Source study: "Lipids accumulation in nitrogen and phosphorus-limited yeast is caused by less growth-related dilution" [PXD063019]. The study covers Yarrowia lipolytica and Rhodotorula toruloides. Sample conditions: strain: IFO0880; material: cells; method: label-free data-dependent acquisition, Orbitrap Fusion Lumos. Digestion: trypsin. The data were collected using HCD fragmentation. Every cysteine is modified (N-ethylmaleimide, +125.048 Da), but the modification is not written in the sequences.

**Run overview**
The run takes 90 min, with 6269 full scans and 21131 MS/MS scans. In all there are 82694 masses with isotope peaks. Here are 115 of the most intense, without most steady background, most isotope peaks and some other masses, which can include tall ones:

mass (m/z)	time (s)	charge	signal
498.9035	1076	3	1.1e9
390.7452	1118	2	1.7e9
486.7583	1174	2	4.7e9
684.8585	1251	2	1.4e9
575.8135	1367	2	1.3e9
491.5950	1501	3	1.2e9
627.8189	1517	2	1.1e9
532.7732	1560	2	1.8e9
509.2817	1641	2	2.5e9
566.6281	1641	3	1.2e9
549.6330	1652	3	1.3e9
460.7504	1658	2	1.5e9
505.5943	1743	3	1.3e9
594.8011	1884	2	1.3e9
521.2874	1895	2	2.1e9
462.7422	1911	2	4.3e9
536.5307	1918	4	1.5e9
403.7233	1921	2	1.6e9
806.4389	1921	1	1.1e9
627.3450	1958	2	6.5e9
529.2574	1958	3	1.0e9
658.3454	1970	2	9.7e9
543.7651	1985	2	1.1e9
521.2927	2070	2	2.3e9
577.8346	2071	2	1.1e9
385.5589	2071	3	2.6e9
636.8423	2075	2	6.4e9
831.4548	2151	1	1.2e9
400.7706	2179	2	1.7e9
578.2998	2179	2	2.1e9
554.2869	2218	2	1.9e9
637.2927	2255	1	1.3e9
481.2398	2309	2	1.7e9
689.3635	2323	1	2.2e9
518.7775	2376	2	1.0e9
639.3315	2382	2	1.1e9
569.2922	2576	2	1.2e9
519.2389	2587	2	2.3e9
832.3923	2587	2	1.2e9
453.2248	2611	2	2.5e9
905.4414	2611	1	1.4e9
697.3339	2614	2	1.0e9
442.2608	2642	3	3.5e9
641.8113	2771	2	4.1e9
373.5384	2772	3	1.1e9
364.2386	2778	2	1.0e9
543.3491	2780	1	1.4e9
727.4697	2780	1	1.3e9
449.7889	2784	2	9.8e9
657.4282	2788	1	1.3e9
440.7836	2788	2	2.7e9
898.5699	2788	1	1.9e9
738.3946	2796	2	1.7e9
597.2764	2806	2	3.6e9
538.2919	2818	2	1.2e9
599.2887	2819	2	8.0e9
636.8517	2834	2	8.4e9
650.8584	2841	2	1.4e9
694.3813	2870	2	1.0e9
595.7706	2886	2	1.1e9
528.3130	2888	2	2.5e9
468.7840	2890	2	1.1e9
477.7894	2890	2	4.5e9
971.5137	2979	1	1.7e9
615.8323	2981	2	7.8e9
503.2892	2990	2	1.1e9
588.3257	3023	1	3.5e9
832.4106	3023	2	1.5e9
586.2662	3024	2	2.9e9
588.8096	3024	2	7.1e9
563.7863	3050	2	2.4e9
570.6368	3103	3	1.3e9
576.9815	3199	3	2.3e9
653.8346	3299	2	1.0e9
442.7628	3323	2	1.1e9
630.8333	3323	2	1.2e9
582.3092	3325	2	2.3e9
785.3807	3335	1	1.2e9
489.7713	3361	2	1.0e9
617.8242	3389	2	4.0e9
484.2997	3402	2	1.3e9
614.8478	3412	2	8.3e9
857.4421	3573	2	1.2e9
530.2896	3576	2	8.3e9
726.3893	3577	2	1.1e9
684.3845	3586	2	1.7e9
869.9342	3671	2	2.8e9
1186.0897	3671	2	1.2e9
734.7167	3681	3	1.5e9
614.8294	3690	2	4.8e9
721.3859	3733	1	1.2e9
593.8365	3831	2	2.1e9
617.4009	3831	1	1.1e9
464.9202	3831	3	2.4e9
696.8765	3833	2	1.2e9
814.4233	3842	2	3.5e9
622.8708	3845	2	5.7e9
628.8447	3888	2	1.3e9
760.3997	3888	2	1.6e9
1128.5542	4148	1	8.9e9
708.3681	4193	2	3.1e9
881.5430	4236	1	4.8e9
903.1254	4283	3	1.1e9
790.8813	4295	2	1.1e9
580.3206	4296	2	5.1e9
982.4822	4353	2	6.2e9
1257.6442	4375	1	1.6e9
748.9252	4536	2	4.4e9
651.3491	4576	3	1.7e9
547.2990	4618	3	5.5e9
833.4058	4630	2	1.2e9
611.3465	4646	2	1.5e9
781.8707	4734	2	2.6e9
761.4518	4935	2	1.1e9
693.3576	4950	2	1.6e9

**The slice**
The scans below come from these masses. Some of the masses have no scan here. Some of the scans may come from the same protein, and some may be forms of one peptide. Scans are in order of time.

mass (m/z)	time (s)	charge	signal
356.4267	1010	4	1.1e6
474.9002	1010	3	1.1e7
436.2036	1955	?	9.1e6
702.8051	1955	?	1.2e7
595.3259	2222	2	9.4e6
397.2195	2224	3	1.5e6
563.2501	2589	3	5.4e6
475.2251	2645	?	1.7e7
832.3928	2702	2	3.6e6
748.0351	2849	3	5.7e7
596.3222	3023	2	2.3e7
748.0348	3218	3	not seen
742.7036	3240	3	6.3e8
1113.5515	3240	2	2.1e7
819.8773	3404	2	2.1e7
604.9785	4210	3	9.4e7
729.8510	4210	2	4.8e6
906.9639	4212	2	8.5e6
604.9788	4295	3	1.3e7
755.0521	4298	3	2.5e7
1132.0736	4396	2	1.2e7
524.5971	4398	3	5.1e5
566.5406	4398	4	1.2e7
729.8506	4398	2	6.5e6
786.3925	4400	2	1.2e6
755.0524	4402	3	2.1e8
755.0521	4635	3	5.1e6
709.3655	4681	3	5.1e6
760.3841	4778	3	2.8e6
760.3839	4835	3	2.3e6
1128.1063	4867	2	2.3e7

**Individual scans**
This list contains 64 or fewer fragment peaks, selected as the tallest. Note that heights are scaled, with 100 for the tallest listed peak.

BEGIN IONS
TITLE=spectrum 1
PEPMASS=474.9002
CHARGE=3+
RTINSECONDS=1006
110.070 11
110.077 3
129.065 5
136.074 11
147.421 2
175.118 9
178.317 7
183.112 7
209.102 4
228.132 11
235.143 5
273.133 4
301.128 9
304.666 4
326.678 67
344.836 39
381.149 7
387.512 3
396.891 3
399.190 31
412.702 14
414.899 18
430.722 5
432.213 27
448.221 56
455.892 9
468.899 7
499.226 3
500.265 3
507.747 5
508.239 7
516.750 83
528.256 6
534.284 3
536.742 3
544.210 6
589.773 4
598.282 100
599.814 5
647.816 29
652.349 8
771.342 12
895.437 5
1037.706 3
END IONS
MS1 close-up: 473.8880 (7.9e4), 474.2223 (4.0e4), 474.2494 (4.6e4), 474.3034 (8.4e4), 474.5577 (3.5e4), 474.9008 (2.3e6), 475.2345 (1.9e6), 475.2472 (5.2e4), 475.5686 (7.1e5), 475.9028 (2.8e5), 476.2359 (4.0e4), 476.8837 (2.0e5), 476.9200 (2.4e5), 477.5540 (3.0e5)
Peptide: GAVYHAGDTGYRR
Posterior probability: 0.99
Other contenders: nothing close
Labelled peaks: 110.07: immonium H | 129.07: b2 | 136.07: immonium Y | 175.12: y1 | 209.10: int HA | 228.13: b3 | 273.13: int YH-CO | 301.13: int YH | 326.68: y5 2+ | 381.15: int HAGD | 399.19: y10 3+ | 412.70: y7 2+ | 432.21: y11 3+ | 448.22: y8 2+ | 455.89: y12 3+ | 468.90: p-H2O 3+ | 507.75: y9-H2O 2+ | 508.24: y9-NH3 2+ | 516.75: y9 2+ | 528.26: b5 | 589.77: y10-NH3 2+ | 598.28: y10 2+ | 647.82: y11 2+ | 652.35: y5 | 771.34: b8 | 895.44: y8

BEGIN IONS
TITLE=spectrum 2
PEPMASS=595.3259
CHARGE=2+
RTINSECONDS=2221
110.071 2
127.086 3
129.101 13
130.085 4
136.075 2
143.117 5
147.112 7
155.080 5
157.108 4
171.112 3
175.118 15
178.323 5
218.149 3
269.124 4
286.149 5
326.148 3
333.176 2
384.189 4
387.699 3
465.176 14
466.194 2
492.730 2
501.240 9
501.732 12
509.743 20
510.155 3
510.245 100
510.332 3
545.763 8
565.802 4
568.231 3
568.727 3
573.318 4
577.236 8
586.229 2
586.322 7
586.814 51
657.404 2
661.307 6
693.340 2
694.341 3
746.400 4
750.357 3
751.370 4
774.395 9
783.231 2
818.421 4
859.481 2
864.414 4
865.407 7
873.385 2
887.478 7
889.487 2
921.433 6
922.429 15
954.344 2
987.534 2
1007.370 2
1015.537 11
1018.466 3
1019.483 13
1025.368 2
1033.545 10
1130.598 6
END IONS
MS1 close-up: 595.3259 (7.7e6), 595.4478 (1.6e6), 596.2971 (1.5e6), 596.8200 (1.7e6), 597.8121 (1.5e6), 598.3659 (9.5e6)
Peptide: RGSMTQLLQR
Posterior probability: 0.90
Other contenders: nothing close
Labelled peaks: 157.11: y1-H2O | 175.12: y1 | 286.15: y2-NH3 | 387.70: b7 2+ | 586.32: p-H2O 2+ | 586.81: p-NH3 2+ | 657.40: y5 | 661.31: b6 | 746.40: a7 | 774.40: b7 | 859.48: a8 | 887.48: b8 | 889.49: y7 | 987.53: a9 | 1015.54: b9 | 1033.55: y9

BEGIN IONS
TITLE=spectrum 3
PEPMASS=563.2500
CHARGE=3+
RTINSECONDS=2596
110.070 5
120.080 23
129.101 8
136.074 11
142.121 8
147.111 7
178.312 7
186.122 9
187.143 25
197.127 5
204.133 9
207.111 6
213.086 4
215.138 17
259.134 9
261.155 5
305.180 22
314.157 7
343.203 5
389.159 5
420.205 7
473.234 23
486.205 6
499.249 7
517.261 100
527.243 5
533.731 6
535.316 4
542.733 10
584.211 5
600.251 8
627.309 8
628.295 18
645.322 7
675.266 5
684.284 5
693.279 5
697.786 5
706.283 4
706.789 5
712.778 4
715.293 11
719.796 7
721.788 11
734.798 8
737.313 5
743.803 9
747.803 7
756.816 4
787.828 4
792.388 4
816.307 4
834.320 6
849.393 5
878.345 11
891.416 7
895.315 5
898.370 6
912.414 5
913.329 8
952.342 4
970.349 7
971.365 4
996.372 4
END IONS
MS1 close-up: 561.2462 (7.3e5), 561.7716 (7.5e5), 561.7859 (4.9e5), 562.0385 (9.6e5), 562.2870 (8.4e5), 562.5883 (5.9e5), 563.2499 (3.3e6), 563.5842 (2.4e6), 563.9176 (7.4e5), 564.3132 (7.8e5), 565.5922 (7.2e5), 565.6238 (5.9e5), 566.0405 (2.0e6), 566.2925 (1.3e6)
Peptide: ITTEDPASGFQPDTGK with an aluminium ion in place of three protons (+23.958 Da); the site is not settled
Posterior probability: 0.90
Other contenders: nothing close
Labelled peaks: 120.08: immonium F | 129.10: y1-H2O | 147.11: y1 | 186.12: y2-H2O | 187.14: a2 | 197.13: b2-H2O | 204.13: y2 | 213.09: int DP | 215.14: b2 | 259.13: y5 2+ | 305.18: y3 | 314.16: y6-H2O 2+ | 420.21: y4 | 499.25: y5-H2O | 517.26: y5 | 584.21: b5 | 627.31: y6-H2O | 628.30: y6-NH3 | 645.32: y6 | 737.31: y14 2+ | 787.83: y15 2+ | 792.39: y7 | 878.35: b9-H2O

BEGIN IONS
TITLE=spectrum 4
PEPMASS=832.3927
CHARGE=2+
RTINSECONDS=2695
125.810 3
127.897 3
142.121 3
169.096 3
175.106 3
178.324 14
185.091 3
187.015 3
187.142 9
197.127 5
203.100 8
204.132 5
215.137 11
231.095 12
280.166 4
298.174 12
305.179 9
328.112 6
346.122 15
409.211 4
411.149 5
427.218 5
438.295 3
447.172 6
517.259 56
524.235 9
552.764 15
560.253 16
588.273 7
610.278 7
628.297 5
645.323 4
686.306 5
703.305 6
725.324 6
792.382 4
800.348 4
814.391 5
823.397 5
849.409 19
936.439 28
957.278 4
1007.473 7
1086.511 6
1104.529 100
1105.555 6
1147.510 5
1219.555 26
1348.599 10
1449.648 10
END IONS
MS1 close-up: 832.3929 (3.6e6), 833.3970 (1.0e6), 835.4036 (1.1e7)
Against scan 3, this peptide measures about 23.96 Da lighter. The peaks in common include that scan's b2, y2, y3, y5, y6 and y7. Moved by the same mass, divided by the ion's charge: scan 3's b5 to 560.25, y14 2+ to 725.32.
Peptide: ITTEDPASGFQPDTGK
Posterior probability: 0.99
Other contenders: nothing close
Labelled peaks: 169.10: int PA | 175.11: int TT-CO | 185.09: int TT-H2O | 187.14: a2 | 197.13: b2-H2O | 203.10: int TT | 204.13: y2 | 215.14: b2 | 231.10: int TE | 298.17: b3-H2O | 305.18: y3 | 328.11: int TED-H2O | 346.12: int TED | 427.22: b4-H2O | 447.17: int TTED | 517.26: y5 | 552.76: y11 2+ | 560.25: b5 | 588.27: int PASGFQ | 610.28: y12 2+ | 628.30: y6-NH3 | 645.32: y6 | 725.32: y14 2+ | 792.38: y7 | 823.40: p-H2O 2+ | 849.41: y8 | 936.44: y9 | 1007.47: y10 | 1086.51: y11-H2O | 1104.53: y11 | 1147.51: b11 | 1219.56: y12 | 1348.60: y13 | 1449.65: y14

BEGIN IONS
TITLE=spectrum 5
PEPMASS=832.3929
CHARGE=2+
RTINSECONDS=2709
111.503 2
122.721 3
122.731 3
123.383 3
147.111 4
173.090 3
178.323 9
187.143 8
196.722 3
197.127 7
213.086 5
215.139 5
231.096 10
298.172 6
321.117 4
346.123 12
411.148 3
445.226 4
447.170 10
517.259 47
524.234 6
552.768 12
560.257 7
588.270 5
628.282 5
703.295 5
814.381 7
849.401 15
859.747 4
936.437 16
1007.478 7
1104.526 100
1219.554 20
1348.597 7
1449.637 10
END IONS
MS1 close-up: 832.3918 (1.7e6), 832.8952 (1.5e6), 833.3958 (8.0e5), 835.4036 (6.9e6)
The same precursor as scan 4 and at about the same time. Recurring here: that scan's y8, y9, y10, y11, y11 2+, y12, y13 and y14.
Peptide: ITTEDPASGFQPDTGK
Posterior probability: 0.99
Other contenders: nothing close
Labelled peaks: 147.11: y1 | 187.14: a2 | 197.13: b2-H2O | 213.09: int DP | 215.14: b2 | 231.10: int TE | 298.17: b3-H2O | 346.12: int TED | 445.23: b4 | 447.17: int TTED | 517.26: y5 | 552.77: y11 2+ | 560.26: b5 | 588.27: int PASGFQ | 849.40: y8 | 936.44: y9 | 1007.48: y10 | 1104.53: y11 | 1219.55: y12 | 1348.60: y13 | 1449.64: y14

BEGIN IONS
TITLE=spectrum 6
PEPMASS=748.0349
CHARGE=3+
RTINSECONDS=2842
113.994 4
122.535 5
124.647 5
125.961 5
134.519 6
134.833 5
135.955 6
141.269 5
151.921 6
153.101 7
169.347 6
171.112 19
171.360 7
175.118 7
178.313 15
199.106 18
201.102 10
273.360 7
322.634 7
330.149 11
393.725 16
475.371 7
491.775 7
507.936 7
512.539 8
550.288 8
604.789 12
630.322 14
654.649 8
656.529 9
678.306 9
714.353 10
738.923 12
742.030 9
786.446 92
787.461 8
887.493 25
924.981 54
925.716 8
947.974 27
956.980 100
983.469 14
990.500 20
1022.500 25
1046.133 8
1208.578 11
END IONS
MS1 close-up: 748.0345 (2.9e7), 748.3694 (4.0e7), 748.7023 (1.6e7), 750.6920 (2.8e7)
Peptide: TPMPSRPESPGAM[+15.9949]TPSINSLR
Posterior probability: 0.90
Other contenders: nothing close
Labelled peaks: 171.11: a2 | 175.12: y1 | 199.11: b2 | 330.15: b3 | 393.73: y7 2+ | 604.79: b12 2+ | 630.32: y12 2+ | 678.31: b13 2+ | 714.35: y20 3+ | 742.03: p-H2O 3+ | 786.45: y7 | 887.49: y8 | 924.98: y18-CH4SO 2+ | 947.97: y18-H2O 2+ | 956.98: y18 2+ | 983.47: b9 | 990.50: y19-CH4SO 2+ | 1022.50: y19 2+ | 1208.58: b12

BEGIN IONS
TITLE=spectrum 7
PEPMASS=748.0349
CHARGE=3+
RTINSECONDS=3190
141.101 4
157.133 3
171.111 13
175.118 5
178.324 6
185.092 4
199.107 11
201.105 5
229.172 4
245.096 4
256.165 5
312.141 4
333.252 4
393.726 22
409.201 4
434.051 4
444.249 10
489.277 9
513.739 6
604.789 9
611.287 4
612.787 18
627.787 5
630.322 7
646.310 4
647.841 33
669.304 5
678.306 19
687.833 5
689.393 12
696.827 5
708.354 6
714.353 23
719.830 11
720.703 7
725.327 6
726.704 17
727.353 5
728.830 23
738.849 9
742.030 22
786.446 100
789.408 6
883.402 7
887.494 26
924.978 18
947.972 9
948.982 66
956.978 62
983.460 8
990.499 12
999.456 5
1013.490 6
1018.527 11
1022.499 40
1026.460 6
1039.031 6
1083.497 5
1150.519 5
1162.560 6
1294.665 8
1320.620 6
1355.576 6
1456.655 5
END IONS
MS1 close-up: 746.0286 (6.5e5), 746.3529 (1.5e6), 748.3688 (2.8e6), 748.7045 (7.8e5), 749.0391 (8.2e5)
Same precursor as scan 6, but 6 min later. Recurring here: scan 6's y1, y7, y7 2+, y8, y12 2+, y18 2+, y19 2+ and y20 3+.
Peptide: TPMPSRPESPGAM[+15.9949]TPSINSLR
Posterior probability: 0.75
Other contenders: TPM[+15.9949]PSRPESPGAMTPSINSLR (0.15)
Labelled peaks, taking the likeliest candidate: 171.11: a2 | 175.12: y1 | 185.09: int PS | 199.11: b2 | 312.14: b3-H2O | 393.73: y7 2+ | 444.25: y8 2+ | 489.28: y4 | 604.79: b12 2+ | 630.32: y12 2+ | 669.30: b13-H2O 2+ | 678.31: b13 2+ | 689.39: y6 | 714.35: y20 3+ | 719.83: b14-H2O 2+ | 726.70: p-CH4SO 3+ | 728.83: b14 2+ | 742.03: p-H2O 3+ | 786.45: y7 | 887.49: y8 | 924.98: y18-CH4SO 2+ | 947.97: y18-H2O 2+ | 956.98: y18 2+ | 983.46: b9 | 990.50: y19-CH4SO 2+ | 1013.49: y19-H2O 2+ | 1022.50: y19 2+ | 1456.66: b14

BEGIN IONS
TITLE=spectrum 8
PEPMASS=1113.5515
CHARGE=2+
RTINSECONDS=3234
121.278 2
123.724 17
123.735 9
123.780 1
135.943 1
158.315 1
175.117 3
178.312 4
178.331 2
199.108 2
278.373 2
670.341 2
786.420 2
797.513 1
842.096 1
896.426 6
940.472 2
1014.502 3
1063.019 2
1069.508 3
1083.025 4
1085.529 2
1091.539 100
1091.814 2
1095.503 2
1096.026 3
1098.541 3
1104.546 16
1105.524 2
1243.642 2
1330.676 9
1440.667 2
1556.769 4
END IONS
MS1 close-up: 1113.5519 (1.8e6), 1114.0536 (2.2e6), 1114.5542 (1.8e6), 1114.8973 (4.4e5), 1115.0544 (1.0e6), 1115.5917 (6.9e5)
Relative to scan 6, the neutral mass is about 15.99 Da lighter. The peaks in common include that scan's b2 and y1. Moved by the same mass, divided by the ion's charge: that scan's y19 2+ to 1014.50.
Peptide: TPMPSRPESPGAMTPSINSLR
Posterior probability: 0.90
Other contenders: nothing close
Labelled peaks: 175.12: y1 | 199.11: b2 | 896.43: b8 | 940.47: y18-NH3 2+ | 1014.50: y19 2+ | 1063.02: y20 2+ | 1104.55: p-H2O 2+ | 1243.64: y12 | 1330.68: y13 | 1440.67: b14 | 1556.77: y15

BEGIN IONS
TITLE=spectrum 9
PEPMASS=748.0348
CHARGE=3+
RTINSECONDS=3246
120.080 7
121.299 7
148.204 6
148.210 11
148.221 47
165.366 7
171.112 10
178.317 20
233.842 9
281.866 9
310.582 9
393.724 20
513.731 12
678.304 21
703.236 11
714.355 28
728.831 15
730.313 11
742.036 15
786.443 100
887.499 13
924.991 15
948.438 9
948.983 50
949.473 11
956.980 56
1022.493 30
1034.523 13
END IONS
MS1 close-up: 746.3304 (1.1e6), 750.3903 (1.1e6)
The same precursor as scan 6, but 7 min later. The peaks in common include scan 6's b13 2+, y7, y7 2+, y8, y18 2+, y19 2+ and y20 3+.
Peptide: TPMPSRPESPGAM[+15.9949]TPSINSLR
Posterior probability: 0.80
Other contenders: TPM[+15.9949]PSRPESPGAMTPSINSLR (0.05)
Labelled peaks, taking the likeliest candidate: 171.11: a2 | 393.72: y7 2+ | 678.30: b13 2+ | 714.36: y20 3+ | 728.83: b14 2+ | 742.04: p-H2O 3+ | 786.44: y7 | 887.50: y8 | 956.98: y18 2+ | 1022.49: y19 2+ | 1034.52: y9

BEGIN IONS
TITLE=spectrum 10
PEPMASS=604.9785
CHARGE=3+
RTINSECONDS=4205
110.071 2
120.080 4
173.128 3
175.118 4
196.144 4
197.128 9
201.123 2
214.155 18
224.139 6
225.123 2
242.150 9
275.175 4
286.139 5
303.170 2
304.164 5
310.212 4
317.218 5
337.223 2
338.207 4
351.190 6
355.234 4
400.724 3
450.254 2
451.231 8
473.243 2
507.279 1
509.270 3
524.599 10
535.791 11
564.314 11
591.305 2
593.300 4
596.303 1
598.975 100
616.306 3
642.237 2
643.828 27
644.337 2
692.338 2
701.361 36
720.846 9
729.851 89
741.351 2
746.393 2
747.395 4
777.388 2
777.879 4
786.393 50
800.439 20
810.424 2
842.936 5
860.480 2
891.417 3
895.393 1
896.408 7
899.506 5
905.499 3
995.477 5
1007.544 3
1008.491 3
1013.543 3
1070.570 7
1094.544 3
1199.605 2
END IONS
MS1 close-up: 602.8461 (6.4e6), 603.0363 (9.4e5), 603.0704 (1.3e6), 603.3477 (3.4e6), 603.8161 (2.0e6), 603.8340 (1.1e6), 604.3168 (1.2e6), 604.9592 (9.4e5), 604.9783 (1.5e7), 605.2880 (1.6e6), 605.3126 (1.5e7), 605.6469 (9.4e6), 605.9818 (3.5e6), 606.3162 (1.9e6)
Peptide: QLIGDSEGNVVHLFER
Posterior probability: 0.99
Other contenders: nothing close
Labelled peaks: 110.07: immonium H | 120.08: immonium F | 175.12: y1 | 214.16: a2 | 224.14: b2-H2O | 225.12: b2-NH3 | 242.15: b2 | 286.14: int IGD | 304.16: y2 | 337.22: b3-H2O | 338.21: b3-NH3 | 351.19: y5 2+ | 355.23: b3 | 400.72: y6 2+ | 450.25: y7 2+ | 451.23: y3 | 507.28: y8 2+ | 509.27: b5-H2O | 524.60: y14 3+ | 535.79: y9 2+ | 564.31: y4 | 591.31: y10-H2O 2+ | 596.30: b6-H2O | 598.98: p-H2O 3+ | 616.31: b12-H2O 2+ | 643.83: y11 2+ | 692.34: y12-H2O 2+ | 720.85: y13-H2O 2+ | 729.85: y13 2+ | 777.39: y14-H2O 2+ | 777.88: y14-NH3 2+ | 786.39: y14 2+ | 800.44: y6 | 842.94: y15 2+ | 896.41: b9-H2O | 899.51: y7 | 995.48: b10-H2O | 1013.54: y8 | 1070.57: y9 | 1094.54: b11-H2O | 1199.61: y10

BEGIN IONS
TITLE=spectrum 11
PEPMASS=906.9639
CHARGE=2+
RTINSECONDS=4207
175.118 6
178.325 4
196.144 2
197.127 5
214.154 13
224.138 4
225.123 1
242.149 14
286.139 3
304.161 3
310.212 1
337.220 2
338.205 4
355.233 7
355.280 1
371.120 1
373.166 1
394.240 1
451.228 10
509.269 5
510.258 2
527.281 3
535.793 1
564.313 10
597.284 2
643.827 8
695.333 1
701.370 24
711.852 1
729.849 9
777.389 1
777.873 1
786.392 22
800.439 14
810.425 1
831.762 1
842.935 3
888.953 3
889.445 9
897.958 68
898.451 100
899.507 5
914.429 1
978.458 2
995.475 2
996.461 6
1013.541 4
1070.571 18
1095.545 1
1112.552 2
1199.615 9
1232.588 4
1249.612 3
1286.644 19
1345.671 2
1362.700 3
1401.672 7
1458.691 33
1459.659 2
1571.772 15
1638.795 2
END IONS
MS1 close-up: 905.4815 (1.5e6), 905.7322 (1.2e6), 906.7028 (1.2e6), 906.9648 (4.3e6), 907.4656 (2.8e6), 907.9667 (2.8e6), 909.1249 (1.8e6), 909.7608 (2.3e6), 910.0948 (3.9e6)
The same neutral mass as scan 10, at another charge and at about the same time. The peaks in common include that scan's y8, y9, y9 2+, y10, y11 2+, y13 2+, y14 2+ and y15 2+.
Peptide: QLIGDSEGNVVHLFER
Posterior probability: 0.99
Other contenders: nothing close
Labelled peaks: 175.12: y1 | 214.15: a2 | 224.14: b2-H2O | 225.12: b2-NH3 | 242.15: b2 | 286.14: int IGD | 304.16: y2 | 337.22: b3-H2O | 338.21: b3-NH3 | 355.23: b3 | 394.24: b4-H2O | 451.23: y3 | 509.27: b5-H2O | 510.26: b5-NH3 | 527.28: b5 | 535.79: y9 2+ | 564.31: y4 | 597.28: b6-NH3 | 643.83: y11 2+ | 701.37: y5 | 729.85: y13 2+ | 777.39: y14-H2O 2+ | 777.87: y14-NH3 2+ | 786.39: y14 2+ | 800.44: y6 | 842.94: y15 2+ | 897.96: p-H2O 2+ | 898.45: p-NH3 2+ | 899.51: y7 | 995.48: b10-H2O | 996.46: b10-NH3 | 1013.54: y8 | 1070.57: y9 | 1112.55: b11 | 1199.62: y10 | 1232.59: b12-NH3 | 1249.61: b12 | 1286.64: y11 | 1345.67: b13-NH3 | 1362.70: b13 | 1401.67: y12 | 1458.69: y13 | 1571.77: y14 | 1638.80: b15

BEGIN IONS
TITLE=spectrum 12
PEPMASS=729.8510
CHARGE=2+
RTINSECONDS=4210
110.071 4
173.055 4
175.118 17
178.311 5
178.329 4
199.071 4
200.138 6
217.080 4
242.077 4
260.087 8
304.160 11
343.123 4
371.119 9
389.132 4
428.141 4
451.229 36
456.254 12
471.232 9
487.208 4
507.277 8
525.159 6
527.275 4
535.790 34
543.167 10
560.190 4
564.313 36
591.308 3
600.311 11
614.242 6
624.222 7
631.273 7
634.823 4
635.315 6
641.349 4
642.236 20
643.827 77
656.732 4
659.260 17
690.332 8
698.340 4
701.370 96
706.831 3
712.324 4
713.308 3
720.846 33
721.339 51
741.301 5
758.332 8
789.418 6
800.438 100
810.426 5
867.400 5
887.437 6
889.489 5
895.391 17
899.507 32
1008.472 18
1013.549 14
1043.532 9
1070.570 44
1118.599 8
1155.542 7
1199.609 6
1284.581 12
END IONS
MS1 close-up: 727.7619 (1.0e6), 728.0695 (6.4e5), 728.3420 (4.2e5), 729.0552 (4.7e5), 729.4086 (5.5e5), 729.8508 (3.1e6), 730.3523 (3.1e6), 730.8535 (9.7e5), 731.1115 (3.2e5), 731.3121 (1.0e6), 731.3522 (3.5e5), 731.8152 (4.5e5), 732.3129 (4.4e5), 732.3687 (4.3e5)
Against scan 11, the neutral mass is about 354.23 Da lighter. Recurring here: scan 11's y5, y6, y7, y8, y9, y9 2+, y10 and y11 2+. Moved by the same mass: scan 11's b5 to 173.06 (b2 here), b11 to 758.33 (b8 here), b12 to 895.39 (b9 here), b13 to 1008.47 (b10 here), b15 to 1284.58 (b12 here).
Peptide: GDSEGNVVHLFER
Posterior probability: 0.99
Other contenders: nothing close
Labelled peaks: 110.07: immonium H | 173.06: b2 | 175.12: y1 | 199.07: int SE-H2O | 217.08: int SE | 242.08: b3-H2O | 260.09: b3 | 304.16: y2 | 371.12: b4-H2O | 389.13: b4 | 428.14: b5-H2O | 451.23: y3 | 507.28: y8 2+ | 527.28: y9-NH3 2+ | 535.79: y9 2+ | 543.17: b6-NH3 | 560.19: b6 | 564.31: y4 | 591.31: y10-H2O 2+ | 600.31: y10 2+ | 634.82: y11-H2O 2+ | 635.32: y11-NH3 2+ | 642.24: b7-NH3 | 643.83: y11 2+ | 659.26: b7 | 701.37: y5 | 720.85: p-H2O 2+ | 721.34: p-NH3 2+ | 741.30: b8-NH3 | 758.33: b8 | 800.44: y6 | 895.39: b9 | 899.51: y7 | 1008.47: b10 | 1013.55: y8 | 1070.57: y9 | 1155.54: b11 | 1199.61: y10 | 1284.58: b12

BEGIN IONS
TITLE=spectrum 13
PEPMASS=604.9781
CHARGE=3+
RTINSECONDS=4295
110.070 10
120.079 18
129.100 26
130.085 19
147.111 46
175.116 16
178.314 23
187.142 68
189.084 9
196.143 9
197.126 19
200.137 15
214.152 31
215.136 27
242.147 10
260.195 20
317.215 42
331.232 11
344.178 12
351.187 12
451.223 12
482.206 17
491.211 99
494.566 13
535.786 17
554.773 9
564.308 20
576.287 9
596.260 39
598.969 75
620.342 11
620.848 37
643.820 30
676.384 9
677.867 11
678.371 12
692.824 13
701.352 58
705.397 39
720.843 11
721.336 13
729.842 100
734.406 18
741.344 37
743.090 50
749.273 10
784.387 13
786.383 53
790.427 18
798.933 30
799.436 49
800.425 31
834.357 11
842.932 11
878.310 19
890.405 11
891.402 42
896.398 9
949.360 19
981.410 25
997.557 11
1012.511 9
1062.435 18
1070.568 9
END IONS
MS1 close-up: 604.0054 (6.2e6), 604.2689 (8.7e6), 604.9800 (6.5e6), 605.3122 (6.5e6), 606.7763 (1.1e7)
The same neutral mass as scan 11, in a different charge state. Recurring here: scan 11's y4, y6, y9, y9 2+, y11 2+, y13 2+, y14 2+ and y15 2+.
Peptide: QLIGDSEGNVVHLFER
Posterior probability: 0.99
Other contenders: nothing close
Labelled peaks: 110.07: immonium H | 120.08: immonium F | 175.12: y1 | 214.15: a2 | 242.15: b2 | 351.19: y5 2+ | 451.22: y3 | 535.79: y9 2+ | 564.31: y4 | 598.97: p-H2O 3+ | 643.82: y11 2+ | 692.82: y12-NH3 2+ | 701.35: y12 2+ | 720.84: y13-H2O 2+ | 721.34: y13-NH3 2+ | 729.84: y13 2+ | 786.38: y14 2+ | 800.43: y6 | 842.93: y15 2+ | 896.40: b9-H2O | 1070.57: y9

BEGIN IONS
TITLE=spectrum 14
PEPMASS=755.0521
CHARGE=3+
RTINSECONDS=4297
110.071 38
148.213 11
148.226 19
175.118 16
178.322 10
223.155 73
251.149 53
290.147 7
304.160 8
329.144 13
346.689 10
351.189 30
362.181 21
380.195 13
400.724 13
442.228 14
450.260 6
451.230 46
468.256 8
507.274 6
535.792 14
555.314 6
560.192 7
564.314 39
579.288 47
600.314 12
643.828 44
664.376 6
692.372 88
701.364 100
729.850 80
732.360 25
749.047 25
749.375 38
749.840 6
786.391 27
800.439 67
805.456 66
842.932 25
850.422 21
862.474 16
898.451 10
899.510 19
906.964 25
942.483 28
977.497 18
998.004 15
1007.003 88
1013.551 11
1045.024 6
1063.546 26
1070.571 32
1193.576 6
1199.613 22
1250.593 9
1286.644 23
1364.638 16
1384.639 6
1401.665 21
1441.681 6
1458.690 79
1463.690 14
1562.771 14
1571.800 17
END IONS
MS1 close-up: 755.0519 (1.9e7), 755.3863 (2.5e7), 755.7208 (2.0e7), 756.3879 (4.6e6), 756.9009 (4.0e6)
Against scan 10, the neutral mass is about 450.22 Da heavier. Shared peaks include that scan's y8 2+, y9, y9 2+, y10, y11 2+, y13 2+, y14 2+ and y15 2+. Shifted by that mass: scan 10's b2 to 692.37 (b6 here), b3 to 805.46 (b7 here).
Peptide: HIEAQLIGDSEGNVVHLFER
Posterior probability: 0.99
Other contenders: nothing close
Labelled peaks: 110.07: immonium H | 175.12: y1 | 223.16: a2 | 251.15: b2 | 290.15: b5 2+ | 304.16: y2 | 329.14: int EAQ | 346.69: b6 2+ | 351.19: y5 2+ | 362.18: b3-H2O | 380.20: b3 | 400.72: y6 2+ | 442.23: int IEAQ | 450.26: y7 2+ | 451.23: b4 | 507.27: y8 2+ | 535.79: y9 2+ | 564.31: y4 | 579.29: b5 | 600.31: y10 2+ | 643.83: y11 2+ | 664.38: a6 | 692.37: b6 | 701.36: y5 | 729.85: y13 2+ | 732.36: b14 2+ | 749.05: p-H2O 3+ | 749.38: p-NH3 3+ | 786.39: y14 2+ | 800.44: y6 | 805.46: b7 | 842.93: y15 2+ | 850.42: b16 2+ | 862.47: b8 | 898.45: b17-NH3 2+ | 899.51: y7 | 906.96: b17 2+ | 942.48: y17 2+ | 977.50: b9 | 998.00: y18-H2O 2+ | 1007.00: y18 2+ | 1013.55: y8 | 1045.02: b19 2+ | 1063.55: y19 2+ | 1070.57: y9 | 1193.58: b11 | 1199.61: y10 | 1250.59: b12 | 1286.64: y11 | 1364.64: b13 | 1384.64: y12-NH3 | 1401.67: y12 | 1441.68: y13-NH3 | 1458.69: y13 | 1463.69: b14 | 1562.77: b15 | 1571.80: y14

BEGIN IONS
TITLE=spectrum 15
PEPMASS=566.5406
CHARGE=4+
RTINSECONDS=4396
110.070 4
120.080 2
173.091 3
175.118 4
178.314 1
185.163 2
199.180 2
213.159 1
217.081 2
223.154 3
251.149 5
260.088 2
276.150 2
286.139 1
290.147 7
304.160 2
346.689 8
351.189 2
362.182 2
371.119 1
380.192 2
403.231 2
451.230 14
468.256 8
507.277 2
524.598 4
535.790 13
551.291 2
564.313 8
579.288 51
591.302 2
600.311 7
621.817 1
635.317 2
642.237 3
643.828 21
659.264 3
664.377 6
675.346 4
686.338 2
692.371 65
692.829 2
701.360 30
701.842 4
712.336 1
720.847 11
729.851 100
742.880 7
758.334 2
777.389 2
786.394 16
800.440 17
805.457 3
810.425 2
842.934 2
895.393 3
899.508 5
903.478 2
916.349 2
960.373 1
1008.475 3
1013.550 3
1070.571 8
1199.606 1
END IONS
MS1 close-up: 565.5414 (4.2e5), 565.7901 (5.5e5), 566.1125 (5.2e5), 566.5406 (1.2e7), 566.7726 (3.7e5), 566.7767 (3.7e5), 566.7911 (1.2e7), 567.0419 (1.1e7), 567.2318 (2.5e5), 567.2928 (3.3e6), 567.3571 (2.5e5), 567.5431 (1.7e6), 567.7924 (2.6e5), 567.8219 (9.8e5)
The same neutral mass as scan 14, at another charge, but 2 min later. The peaks in common include scan 14's y9, y9 2+, y10, y10 2+, y11 2+, y13 2+, y14 2+ and y15 2+.
Peptide: HIEAQLIGDSEGNVVHLFER
Posterior probability: 0.99
Other contenders: nothing close
Labelled peaks: 110.07: immonium H | 120.08: immonium F | 175.12: y1 | 217.08: int SE | 223.15: a2 | 251.15: b2 | 260.09: int GDS | 286.14: int IGD | 290.15: b5 2+ | 304.16: y2 | 346.69: b6 2+ | 351.19: y5 2+ | 362.18: b3-H2O | 380.19: b3 | 403.23: b7 2+ | 451.23: b4 | 507.28: y8 2+ | 524.60: y14 3+ | 535.79: y9 2+ | 551.29: a5 | 564.31: y4 | 579.29: b5 | 591.30: y10-H2O 2+ | 600.31: y10 2+ | 635.32: y11-NH3 2+ | 643.83: y11 2+ | 664.38: a6 | 675.35: b6-NH3 | 692.37: b6 | 692.83: y12-NH3 2+ | 720.85: y13-H2O 2+ | 729.85: y13 2+ | 777.39: y14-H2O 2+ | 786.39: y14 2+ | 800.44: y6 | 805.46: b7 | 842.93: y15 2+ | 899.51: y7 | 1013.55: y8 | 1070.57: y9 | 1199.61: y10

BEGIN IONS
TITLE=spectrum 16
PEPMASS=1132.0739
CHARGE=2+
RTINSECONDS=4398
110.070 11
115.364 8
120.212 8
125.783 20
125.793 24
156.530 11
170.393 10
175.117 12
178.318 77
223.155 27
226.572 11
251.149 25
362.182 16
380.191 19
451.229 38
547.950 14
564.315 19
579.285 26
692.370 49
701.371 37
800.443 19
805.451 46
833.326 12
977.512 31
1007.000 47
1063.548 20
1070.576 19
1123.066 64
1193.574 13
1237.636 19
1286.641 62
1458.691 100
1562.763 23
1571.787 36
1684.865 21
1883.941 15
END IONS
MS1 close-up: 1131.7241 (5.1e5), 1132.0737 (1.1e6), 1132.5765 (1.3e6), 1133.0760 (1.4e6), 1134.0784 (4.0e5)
The same neutral mass as scan 15, at another charge and at about the same time. Shared peaks include scan 15's b4, b5, b6, b7, y1, y4, y6 and y9.
Peptide: HIEAQLIGDSEGNVVHLFER
Posterior probability: 0.99
Other contenders: nothing close
Labelled peaks: 110.07: immonium H | 175.12: y1 | 223.16: a2 | 251.15: b2 | 362.18: b3-H2O | 380.19: b3 | 451.23: b4 | 564.32: y4 | 579.29: b5 | 692.37: b6 | 701.37: y5 | 800.44: y6 | 805.45: b7 | 977.51: b9 | 1007.00: y18 2+ | 1063.55: y19 2+ | 1070.58: y9 | 1123.07: p-H2O 2+ | 1193.57: b11 | 1286.64: y11 | 1458.69: y13 | 1562.76: b15 | 1571.79: y14 | 1684.87: y15 | 1883.94: y17

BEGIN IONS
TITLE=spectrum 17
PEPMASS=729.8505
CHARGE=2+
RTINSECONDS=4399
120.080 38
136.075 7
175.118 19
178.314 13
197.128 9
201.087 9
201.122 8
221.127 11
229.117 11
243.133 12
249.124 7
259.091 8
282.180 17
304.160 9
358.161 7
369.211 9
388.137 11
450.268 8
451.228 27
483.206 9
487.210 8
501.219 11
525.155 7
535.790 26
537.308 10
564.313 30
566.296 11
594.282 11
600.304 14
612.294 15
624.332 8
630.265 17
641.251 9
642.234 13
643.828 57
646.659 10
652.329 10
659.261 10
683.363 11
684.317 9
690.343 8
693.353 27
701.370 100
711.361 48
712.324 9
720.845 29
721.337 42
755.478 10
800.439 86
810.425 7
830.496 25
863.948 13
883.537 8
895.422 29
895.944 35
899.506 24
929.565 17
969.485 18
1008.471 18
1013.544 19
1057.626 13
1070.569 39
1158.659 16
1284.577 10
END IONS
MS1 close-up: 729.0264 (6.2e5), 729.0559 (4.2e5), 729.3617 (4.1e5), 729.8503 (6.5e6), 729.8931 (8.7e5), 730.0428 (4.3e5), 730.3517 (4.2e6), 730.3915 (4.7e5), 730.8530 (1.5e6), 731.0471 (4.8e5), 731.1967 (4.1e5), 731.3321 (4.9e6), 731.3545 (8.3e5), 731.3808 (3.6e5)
The same precursor as scan 12, but 3 min later. Shared peaks include that scan's y5, y6, y7, y8, y9, y9 2+, y10 2+ and y11 2+.
Peptide: GDSEGNVVHLFER
Posterior probability: 0.99
Other contenders: nothing close
Labelled peaks: 120.08: immonium F | 175.12: y1 | 304.16: y2 | 451.23: y3 | 535.79: y9 2+ | 564.31: y4 | 600.30: y10 2+ | 641.25: b7-H2O | 642.23: b7-NH3 | 643.83: y11 2+ | 659.26: b7 | 683.36: y5-H2O | 701.37: y5 | 720.85: p-H2O 2+ | 721.34: p-NH3 2+ | 800.44: y6 | 899.51: y7 | 1008.47: b10 | 1013.54: y8 | 1070.57: y9 | 1284.58: b12

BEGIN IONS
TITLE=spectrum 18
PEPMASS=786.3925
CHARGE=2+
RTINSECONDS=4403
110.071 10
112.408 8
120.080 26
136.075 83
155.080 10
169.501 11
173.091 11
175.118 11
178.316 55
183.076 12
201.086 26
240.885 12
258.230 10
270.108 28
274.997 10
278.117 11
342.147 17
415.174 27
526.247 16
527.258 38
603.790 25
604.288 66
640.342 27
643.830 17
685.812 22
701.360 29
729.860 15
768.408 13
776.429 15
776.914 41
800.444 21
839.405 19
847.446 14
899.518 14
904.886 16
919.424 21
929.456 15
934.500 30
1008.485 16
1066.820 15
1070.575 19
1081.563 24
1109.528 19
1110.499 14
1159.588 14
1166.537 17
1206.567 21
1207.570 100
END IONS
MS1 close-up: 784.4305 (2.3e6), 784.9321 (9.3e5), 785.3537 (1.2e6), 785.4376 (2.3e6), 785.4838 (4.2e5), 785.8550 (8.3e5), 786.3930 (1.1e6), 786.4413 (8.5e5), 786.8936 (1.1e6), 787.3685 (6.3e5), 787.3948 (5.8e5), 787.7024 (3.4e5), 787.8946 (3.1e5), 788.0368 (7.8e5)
Compared with scan 12, the neutral mass is about 113.08 Da heavier. Recurring here: that scan's y1, y5, y6, y7, y9 and y11 2+. Shifted by that mass: that scan's b9 to 1008.49 (b10 here).
Peptide: IGDSEGNVVHLFER
Posterior probability: 0.99
Other contenders: nothing close
Labelled peaks: 110.07: immonium H | 120.08: immonium F | 175.12: y1 | 643.83: y11 2+ | 701.36: y5 | 729.86: y13 2+ | 800.44: y6 | 899.52: y7 | 1008.49: b10 | 1070.58: y9

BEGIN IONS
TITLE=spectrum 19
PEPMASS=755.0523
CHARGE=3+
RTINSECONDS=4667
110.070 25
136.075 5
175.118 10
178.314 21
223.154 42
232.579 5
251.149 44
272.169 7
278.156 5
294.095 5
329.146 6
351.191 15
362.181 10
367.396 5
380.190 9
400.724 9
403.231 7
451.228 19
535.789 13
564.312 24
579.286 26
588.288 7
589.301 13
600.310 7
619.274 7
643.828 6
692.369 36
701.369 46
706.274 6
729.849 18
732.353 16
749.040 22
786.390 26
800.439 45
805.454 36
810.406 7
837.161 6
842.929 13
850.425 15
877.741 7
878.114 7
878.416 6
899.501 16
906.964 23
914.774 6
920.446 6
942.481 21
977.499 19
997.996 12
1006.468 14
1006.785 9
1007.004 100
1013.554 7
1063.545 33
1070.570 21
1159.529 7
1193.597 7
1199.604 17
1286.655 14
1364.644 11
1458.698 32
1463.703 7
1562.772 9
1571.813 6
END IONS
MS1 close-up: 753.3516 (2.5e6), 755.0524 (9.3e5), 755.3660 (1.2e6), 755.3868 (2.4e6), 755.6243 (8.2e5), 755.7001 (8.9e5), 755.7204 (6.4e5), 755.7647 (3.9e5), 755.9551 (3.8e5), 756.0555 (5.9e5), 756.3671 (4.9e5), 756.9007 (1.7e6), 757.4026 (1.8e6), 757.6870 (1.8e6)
The same precursor as scan 14, but 6 min later. The peaks in common include scan 14's y11 2+, y13, y13 2+, y14 2+, y15 2+, y17 2+, y18 2+ and y19 2+.
Peptide: HIEAQLIGDSEGNVVHLFER
Posterior probability: 0.99
Other contenders: nothing close
Labelled peaks: 110.07: immonium H | 175.12: y1 | 223.15: a2 | 251.15: b2 | 329.15: int EAQ | 351.19: y5 2+ | 362.18: b3-H2O | 380.19: b3 | 400.72: y6 2+ | 403.23: b7 2+ | 451.23: b4 | 535.79: y9 2+ | 564.31: y4 | 579.29: b5 | 588.29: b11-H2O 2+ | 600.31: y10 2+ | 643.83: y11 2+ | 692.37: b6 | 701.37: y5 | 729.85: y13 2+ | 732.35: b14 2+ | 749.04: p-H2O 3+ | 786.39: y14 2+ | 800.44: y6 | 805.45: b7 | 842.93: y15 2+ | 850.43: b16 2+ | 899.50: y7 | 906.96: b17 2+ | 942.48: y17 2+ | 977.50: b9 | 998.00: y18-H2O 2+ | 1007.00: y18 2+ | 1013.55: y8 | 1063.55: y19 2+ | 1070.57: y9 | 1199.60: y10 | 1286.66: y11 | 1364.64: b13 | 1458.70: y13 | 1463.70: b14 | 1562.77: b15

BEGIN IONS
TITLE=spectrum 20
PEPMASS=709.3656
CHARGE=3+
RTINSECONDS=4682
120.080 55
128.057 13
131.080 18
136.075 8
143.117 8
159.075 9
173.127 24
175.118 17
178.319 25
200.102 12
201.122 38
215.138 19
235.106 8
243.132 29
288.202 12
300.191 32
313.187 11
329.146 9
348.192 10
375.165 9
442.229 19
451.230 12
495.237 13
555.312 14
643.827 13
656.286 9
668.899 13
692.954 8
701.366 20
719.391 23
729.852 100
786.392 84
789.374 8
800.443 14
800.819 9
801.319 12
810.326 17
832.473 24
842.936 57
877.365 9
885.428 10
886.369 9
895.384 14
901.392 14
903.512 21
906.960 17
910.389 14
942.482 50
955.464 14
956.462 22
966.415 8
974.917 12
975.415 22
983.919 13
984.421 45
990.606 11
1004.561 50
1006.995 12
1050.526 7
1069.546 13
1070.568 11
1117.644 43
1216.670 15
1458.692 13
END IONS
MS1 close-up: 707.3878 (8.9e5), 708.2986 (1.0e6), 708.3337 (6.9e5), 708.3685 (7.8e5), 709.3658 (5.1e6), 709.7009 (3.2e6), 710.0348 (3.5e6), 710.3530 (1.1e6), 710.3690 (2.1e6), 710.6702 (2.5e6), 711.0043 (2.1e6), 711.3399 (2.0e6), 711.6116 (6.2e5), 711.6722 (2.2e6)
Against scan 16, the neutral mass is about 137.06 Da lighter. Recurring here: that scan's y1, y5, y6, y9, y13 and y18 2+. Shifted by that mass: that scan's b3 to 243.13 (b2 here), b5 to 442.23 (b4 here), b6 to 555.31 (b5 here).
Peptide: IEAQLIGDSEGNVVHLFER
Posterior probability: 0.99
Other contenders: nothing close
Labelled peaks: 120.08: immonium F | 175.12: y1 | 200.10: int AQ | 215.14: a2 | 243.13: b2 | 313.19: int AQL | 329.15: int EAQ | 442.23: b4 | 451.23: y3 | 555.31: b5 | 643.83: y11 2+ | 701.37: y5 | 729.85: y13 2+ | 786.39: y14 2+ | 800.44: y6 | 842.94: y15 2+ | 906.96: y16 2+ | 942.48: y17 2+ | 1007.00: y18 2+ | 1070.57: y9 | 1458.69: y13

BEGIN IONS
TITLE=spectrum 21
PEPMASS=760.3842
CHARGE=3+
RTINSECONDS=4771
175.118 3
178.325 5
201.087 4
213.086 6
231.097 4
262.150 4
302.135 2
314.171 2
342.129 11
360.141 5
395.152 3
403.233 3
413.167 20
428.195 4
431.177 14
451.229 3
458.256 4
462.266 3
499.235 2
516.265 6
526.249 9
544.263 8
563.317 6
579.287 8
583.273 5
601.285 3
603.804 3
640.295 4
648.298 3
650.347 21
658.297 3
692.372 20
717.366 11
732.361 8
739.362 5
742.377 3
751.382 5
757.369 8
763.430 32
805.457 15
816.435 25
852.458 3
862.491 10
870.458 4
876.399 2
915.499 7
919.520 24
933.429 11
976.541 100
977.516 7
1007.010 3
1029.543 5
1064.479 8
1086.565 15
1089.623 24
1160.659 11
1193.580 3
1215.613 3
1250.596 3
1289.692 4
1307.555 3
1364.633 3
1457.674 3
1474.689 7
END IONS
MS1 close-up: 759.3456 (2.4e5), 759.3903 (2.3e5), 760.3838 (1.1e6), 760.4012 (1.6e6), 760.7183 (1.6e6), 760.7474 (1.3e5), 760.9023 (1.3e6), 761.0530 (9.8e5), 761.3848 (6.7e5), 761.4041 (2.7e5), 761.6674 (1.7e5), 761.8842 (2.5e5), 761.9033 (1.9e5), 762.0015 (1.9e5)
Compared with scan 19, the neutral mass is about 16.00 Da heavier. The peaks in common include that scan's b5, b6, b7, b7 2+, b9, b13, b14 2+ and y1. Shifted by that mass: that scan's y5 to 717.37, y6 to 816.44, y7 to 915.50, y8 to 1029.54, y9 to 1086.57.
Peptide: HIEAQLIGDSEGNVVH[+15.9949]LFER
Posterior probability: 0.70
Other contenders: nothing close
Labelled peaks: 175.12: y1 | 314.17: int IEA | 403.23: b7 2+ | 451.23: b4 | 458.26: y7 2+ | 579.29: b5 | 692.37: b6 | 717.37: y5 | 732.36: b14 2+ | 805.46: b7 | 816.44: y6 | 915.50: y7 | 977.52: b9 | 1029.54: y8 | 1086.57: y9 | 1193.58: b11 | 1215.61: y10 | 1250.60: b12 | 1364.63: b13 | 1457.67: y13-NH3 | 1474.69: y13

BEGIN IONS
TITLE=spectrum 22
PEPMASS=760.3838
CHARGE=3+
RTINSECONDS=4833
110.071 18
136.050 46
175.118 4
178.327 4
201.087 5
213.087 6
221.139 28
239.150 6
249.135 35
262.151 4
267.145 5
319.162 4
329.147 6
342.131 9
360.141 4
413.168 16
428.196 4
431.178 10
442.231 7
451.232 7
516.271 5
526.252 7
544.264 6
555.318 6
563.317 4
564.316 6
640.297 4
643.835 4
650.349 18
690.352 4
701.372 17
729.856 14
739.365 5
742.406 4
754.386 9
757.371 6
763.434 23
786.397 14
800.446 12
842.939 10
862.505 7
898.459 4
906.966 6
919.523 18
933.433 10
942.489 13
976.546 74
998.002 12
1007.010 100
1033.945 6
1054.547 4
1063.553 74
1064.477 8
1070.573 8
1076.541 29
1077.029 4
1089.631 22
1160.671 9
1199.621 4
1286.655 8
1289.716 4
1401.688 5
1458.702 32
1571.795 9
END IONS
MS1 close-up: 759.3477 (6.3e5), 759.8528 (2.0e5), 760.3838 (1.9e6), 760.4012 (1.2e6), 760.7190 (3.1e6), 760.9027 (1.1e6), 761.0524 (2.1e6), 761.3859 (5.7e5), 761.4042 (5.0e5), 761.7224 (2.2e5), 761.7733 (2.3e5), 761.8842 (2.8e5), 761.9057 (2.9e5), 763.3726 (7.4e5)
Against scan 19, the neutral mass is about 15.99 Da heavier. Recurring here: scan 19's y11 2+, y13, y13 2+, y14 2+, y15 2+, y17 2+, y18 2+ and y19 2+. Moved by the same mass: scan 19's b2 to 267.15.
Peptide: H[+15.9949]IEAQLIGDSEGNVVHLFER
Posterior probability: 0.90
Other contenders: nothing close
Labelled peaks: 110.07: immonium H | 175.12: y1 | 201.09: int EA | 239.15: a2 | 249.14: b2-H2O | 267.15: b2 | 329.15: int EAQ | 442.23: int IEAQ | 451.23: y3 | 564.32: y4 | 643.84: y11 2+ | 701.37: y5 | 729.86: y13 2+ | 754.39: p-H2O 3+ | 786.40: y14 2+ | 800.45: y6 | 842.94: y15 2+ | 898.46: y16-NH3 2+ | 906.97: y16 2+ | 942.49: y17 2+ | 998.00: y18-H2O 2+ | 1007.01: y18 2+ | 1054.55: y19-H2O 2+ | 1063.55: y19 2+ | 1070.57: y9 | 1199.62: y10 | 1286.66: y11 | 1401.69: y12 | 1458.70: y13 | 1571.80: y14

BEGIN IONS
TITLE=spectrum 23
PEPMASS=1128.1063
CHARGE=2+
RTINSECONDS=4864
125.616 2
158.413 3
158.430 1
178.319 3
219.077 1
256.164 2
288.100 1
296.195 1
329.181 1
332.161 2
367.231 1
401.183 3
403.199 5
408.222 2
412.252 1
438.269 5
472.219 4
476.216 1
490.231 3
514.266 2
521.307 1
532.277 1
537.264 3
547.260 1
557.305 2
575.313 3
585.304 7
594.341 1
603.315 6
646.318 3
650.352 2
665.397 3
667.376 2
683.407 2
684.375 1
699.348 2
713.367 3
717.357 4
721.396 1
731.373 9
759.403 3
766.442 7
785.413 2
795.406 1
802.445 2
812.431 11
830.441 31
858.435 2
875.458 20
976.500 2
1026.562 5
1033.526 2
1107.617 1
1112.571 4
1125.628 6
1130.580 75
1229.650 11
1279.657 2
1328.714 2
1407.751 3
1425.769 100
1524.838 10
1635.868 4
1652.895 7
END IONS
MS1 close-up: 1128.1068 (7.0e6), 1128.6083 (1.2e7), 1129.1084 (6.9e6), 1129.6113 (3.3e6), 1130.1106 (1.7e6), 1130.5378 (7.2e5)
Peptide: ALAM[+15.9949]SIQVPVVPGTPGAIENFK
Posterior probability: 0.99
Other contenders: nothing close
Labelled peaks: 219.08: int AM[+15.9949] | 256.16: b3 | 296.20: int VPV | 329.18: int SIQ | 332.16: int LAM[+15.9949] | 403.20: b4 | 408.22: y3 | 438.27: int IQVP | 472.22: b5-H2O | 476.22: int M[+15.9949]SIQ | 490.23: b5 | 537.26: y4 | 585.30: b6-H2O | 603.32: b6 | 650.35: y5 | 667.38: b7-CH4SO | 713.37: b7-H2O | 731.37: b7 | 766.44: b8-CH4SO | 802.45: a8 | 812.43: b8-H2O | 830.44: b8 | 858.44: y8-NH3 | 875.46: y8 | 976.50: y9 | 1026.56: b10 | 1033.53: y10 | 1107.62: b11-H2O | 1112.57: y11-H2O | 1125.63: b11 | 1130.58: y11 | 1229.65: y12 | 1328.71: y13 | 1407.75: y14-H2O | 1425.77: y14 | 1524.84: y15 | 1635.87: y16-NH3 | 1652.90: y16

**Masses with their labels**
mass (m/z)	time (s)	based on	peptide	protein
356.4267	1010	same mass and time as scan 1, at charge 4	GAVYHAGDTGYRR	BY PROTMAP: gi|647397673|emb|CDR40909.1| RHTO0S05e08636g1_1 [Rhodosporidium toruloides] (A0A0K3CNC3)
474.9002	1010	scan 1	GAVYHAGDTGYRR	BY PROTMAP: gi|647397673|emb|CDR40909.1| RHTO0S05e08636g1_1 [Rhodosporidium toruloides] (A0A0K3CNC3)
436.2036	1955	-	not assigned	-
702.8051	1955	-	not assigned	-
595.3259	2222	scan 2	RGSMTQLLQR	BY PROTMAP: gi|647397673|emb|CDR40909.1| RHTO0S05e08636g1_1 [Rhodosporidium toruloides] (A0A0K3CNC3)
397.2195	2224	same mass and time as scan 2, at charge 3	RGSMTQLLQR	BY PROTMAP: gi|647397673|emb|CDR40909.1| RHTO0S05e08636g1_1 [Rhodosporidium toruloides] (A0A0K3CNC3)
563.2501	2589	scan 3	ITTEDPASGFQPDTGK + an aluminium ion in place of three protons (+23.958 Da) (site open)	Pyruvate carboxylase (A0A0K3CJJ9)
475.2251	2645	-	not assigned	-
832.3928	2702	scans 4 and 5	ITTEDPASGFQPDTGK	Pyruvate carboxylase (A0A0K3CJJ9)
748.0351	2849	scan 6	TPMPSRPESPGAM[+15.9949]TPSINSLR	Pyruvate carboxylase (A0A0K3CJJ9)
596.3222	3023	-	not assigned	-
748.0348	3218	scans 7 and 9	TPMPSRPESPGAM[+15.9949]TPSINSLR (site uncertain)	Pyruvate carboxylase (A0A0K3CJJ9)
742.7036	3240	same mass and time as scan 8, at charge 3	TPMPSRPESPGAMTPSINSLR	Pyruvate carboxylase (A0A0K3CJJ9)
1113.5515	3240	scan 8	TPMPSRPESPGAMTPSINSLR	Pyruvate carboxylase (A0A0K3CJJ9)
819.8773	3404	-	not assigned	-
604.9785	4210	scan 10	QLIGDSEGNVVHLFER	Pyruvate carboxylase (A0A0K3CJJ9)
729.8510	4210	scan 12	GDSEGNVVHLFER	Pyruvate carboxylase (A0A0K3CJJ9)
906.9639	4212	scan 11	QLIGDSEGNVVHLFER	Pyruvate carboxylase (A0A0K3CJJ9)
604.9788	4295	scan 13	QLIGDSEGNVVHLFER	Pyruvate carboxylase (A0A0K3CJJ9)
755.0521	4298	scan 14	HIEAQLIGDSEGNVVHLFER	Pyruvate carboxylase (A0A0K3CJJ9)
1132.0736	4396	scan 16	HIEAQLIGDSEGNVVHLFER	Pyruvate carboxylase (A0A0K3CJJ9)
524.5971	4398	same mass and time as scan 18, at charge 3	IGDSEGNVVHLFER	Pyruvate carboxylase (A0A0K3CJJ9)
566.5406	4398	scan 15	HIEAQLIGDSEGNVVHLFER	Pyruvate carboxylase (A0A0K3CJJ9)
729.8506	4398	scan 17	GDSEGNVVHLFER	Pyruvate carboxylase (A0A0K3CJJ9)
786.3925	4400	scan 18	IGDSEGNVVHLFER	Pyruvate carboxylase (A0A0K3CJJ9)
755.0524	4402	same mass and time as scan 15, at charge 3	HIEAQLIGDSEGNVVHLFER	Pyruvate carboxylase (A0A0K3CJJ9)
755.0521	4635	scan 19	HIEAQLIGDSEGNVVHLFER	Pyruvate carboxylase (A0A0K3CJJ9)
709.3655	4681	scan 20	IEAQLIGDSEGNVVHLFER	Pyruvate carboxylase (A0A0K3CJJ9)
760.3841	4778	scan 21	HIEAQLIGDSEGNVVH[+15.9949]LFER (uncertain)	Pyruvate carboxylase (A0A0K3CJJ9), if the peptide is right
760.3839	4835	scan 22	H[+15.9949]IEAQLIGDSEGNVVHLFER	Pyruvate carboxylase (A0A0K3CJJ9)
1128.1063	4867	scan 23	ALAM[+15.9949]SIQVPVVPGTPGAIENFK	Pyruvate carboxylase (A0A0K3CJJ9)

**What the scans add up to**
- Scans 1 and 2: 2 peptides of BY PROTMAP: gi|647397673|emb|CDR40909.1| RHTO0S05e08636g1_1 [Rhodosporidium toruloides] (FGENESH: predicted gene_12.213, A0A0K3CNC3). These scans cover residues 476-485 and 618-630 of its 768 residues.
- Scans 3, 4, 5, 6, 7, 8, 9, 10, 11, 12, 13, 14, 15, 16, 17, 18, 19, 20, 22 and 23: 8 peptides of Pyruvate carboxylase (FGENESH: predicted gene_9.320, A0A0K3CJJ9). These scans cover residues 10-30, 158-179, 245-264 and 378-393 of its 1190 residues. Scan 21 may belong here too.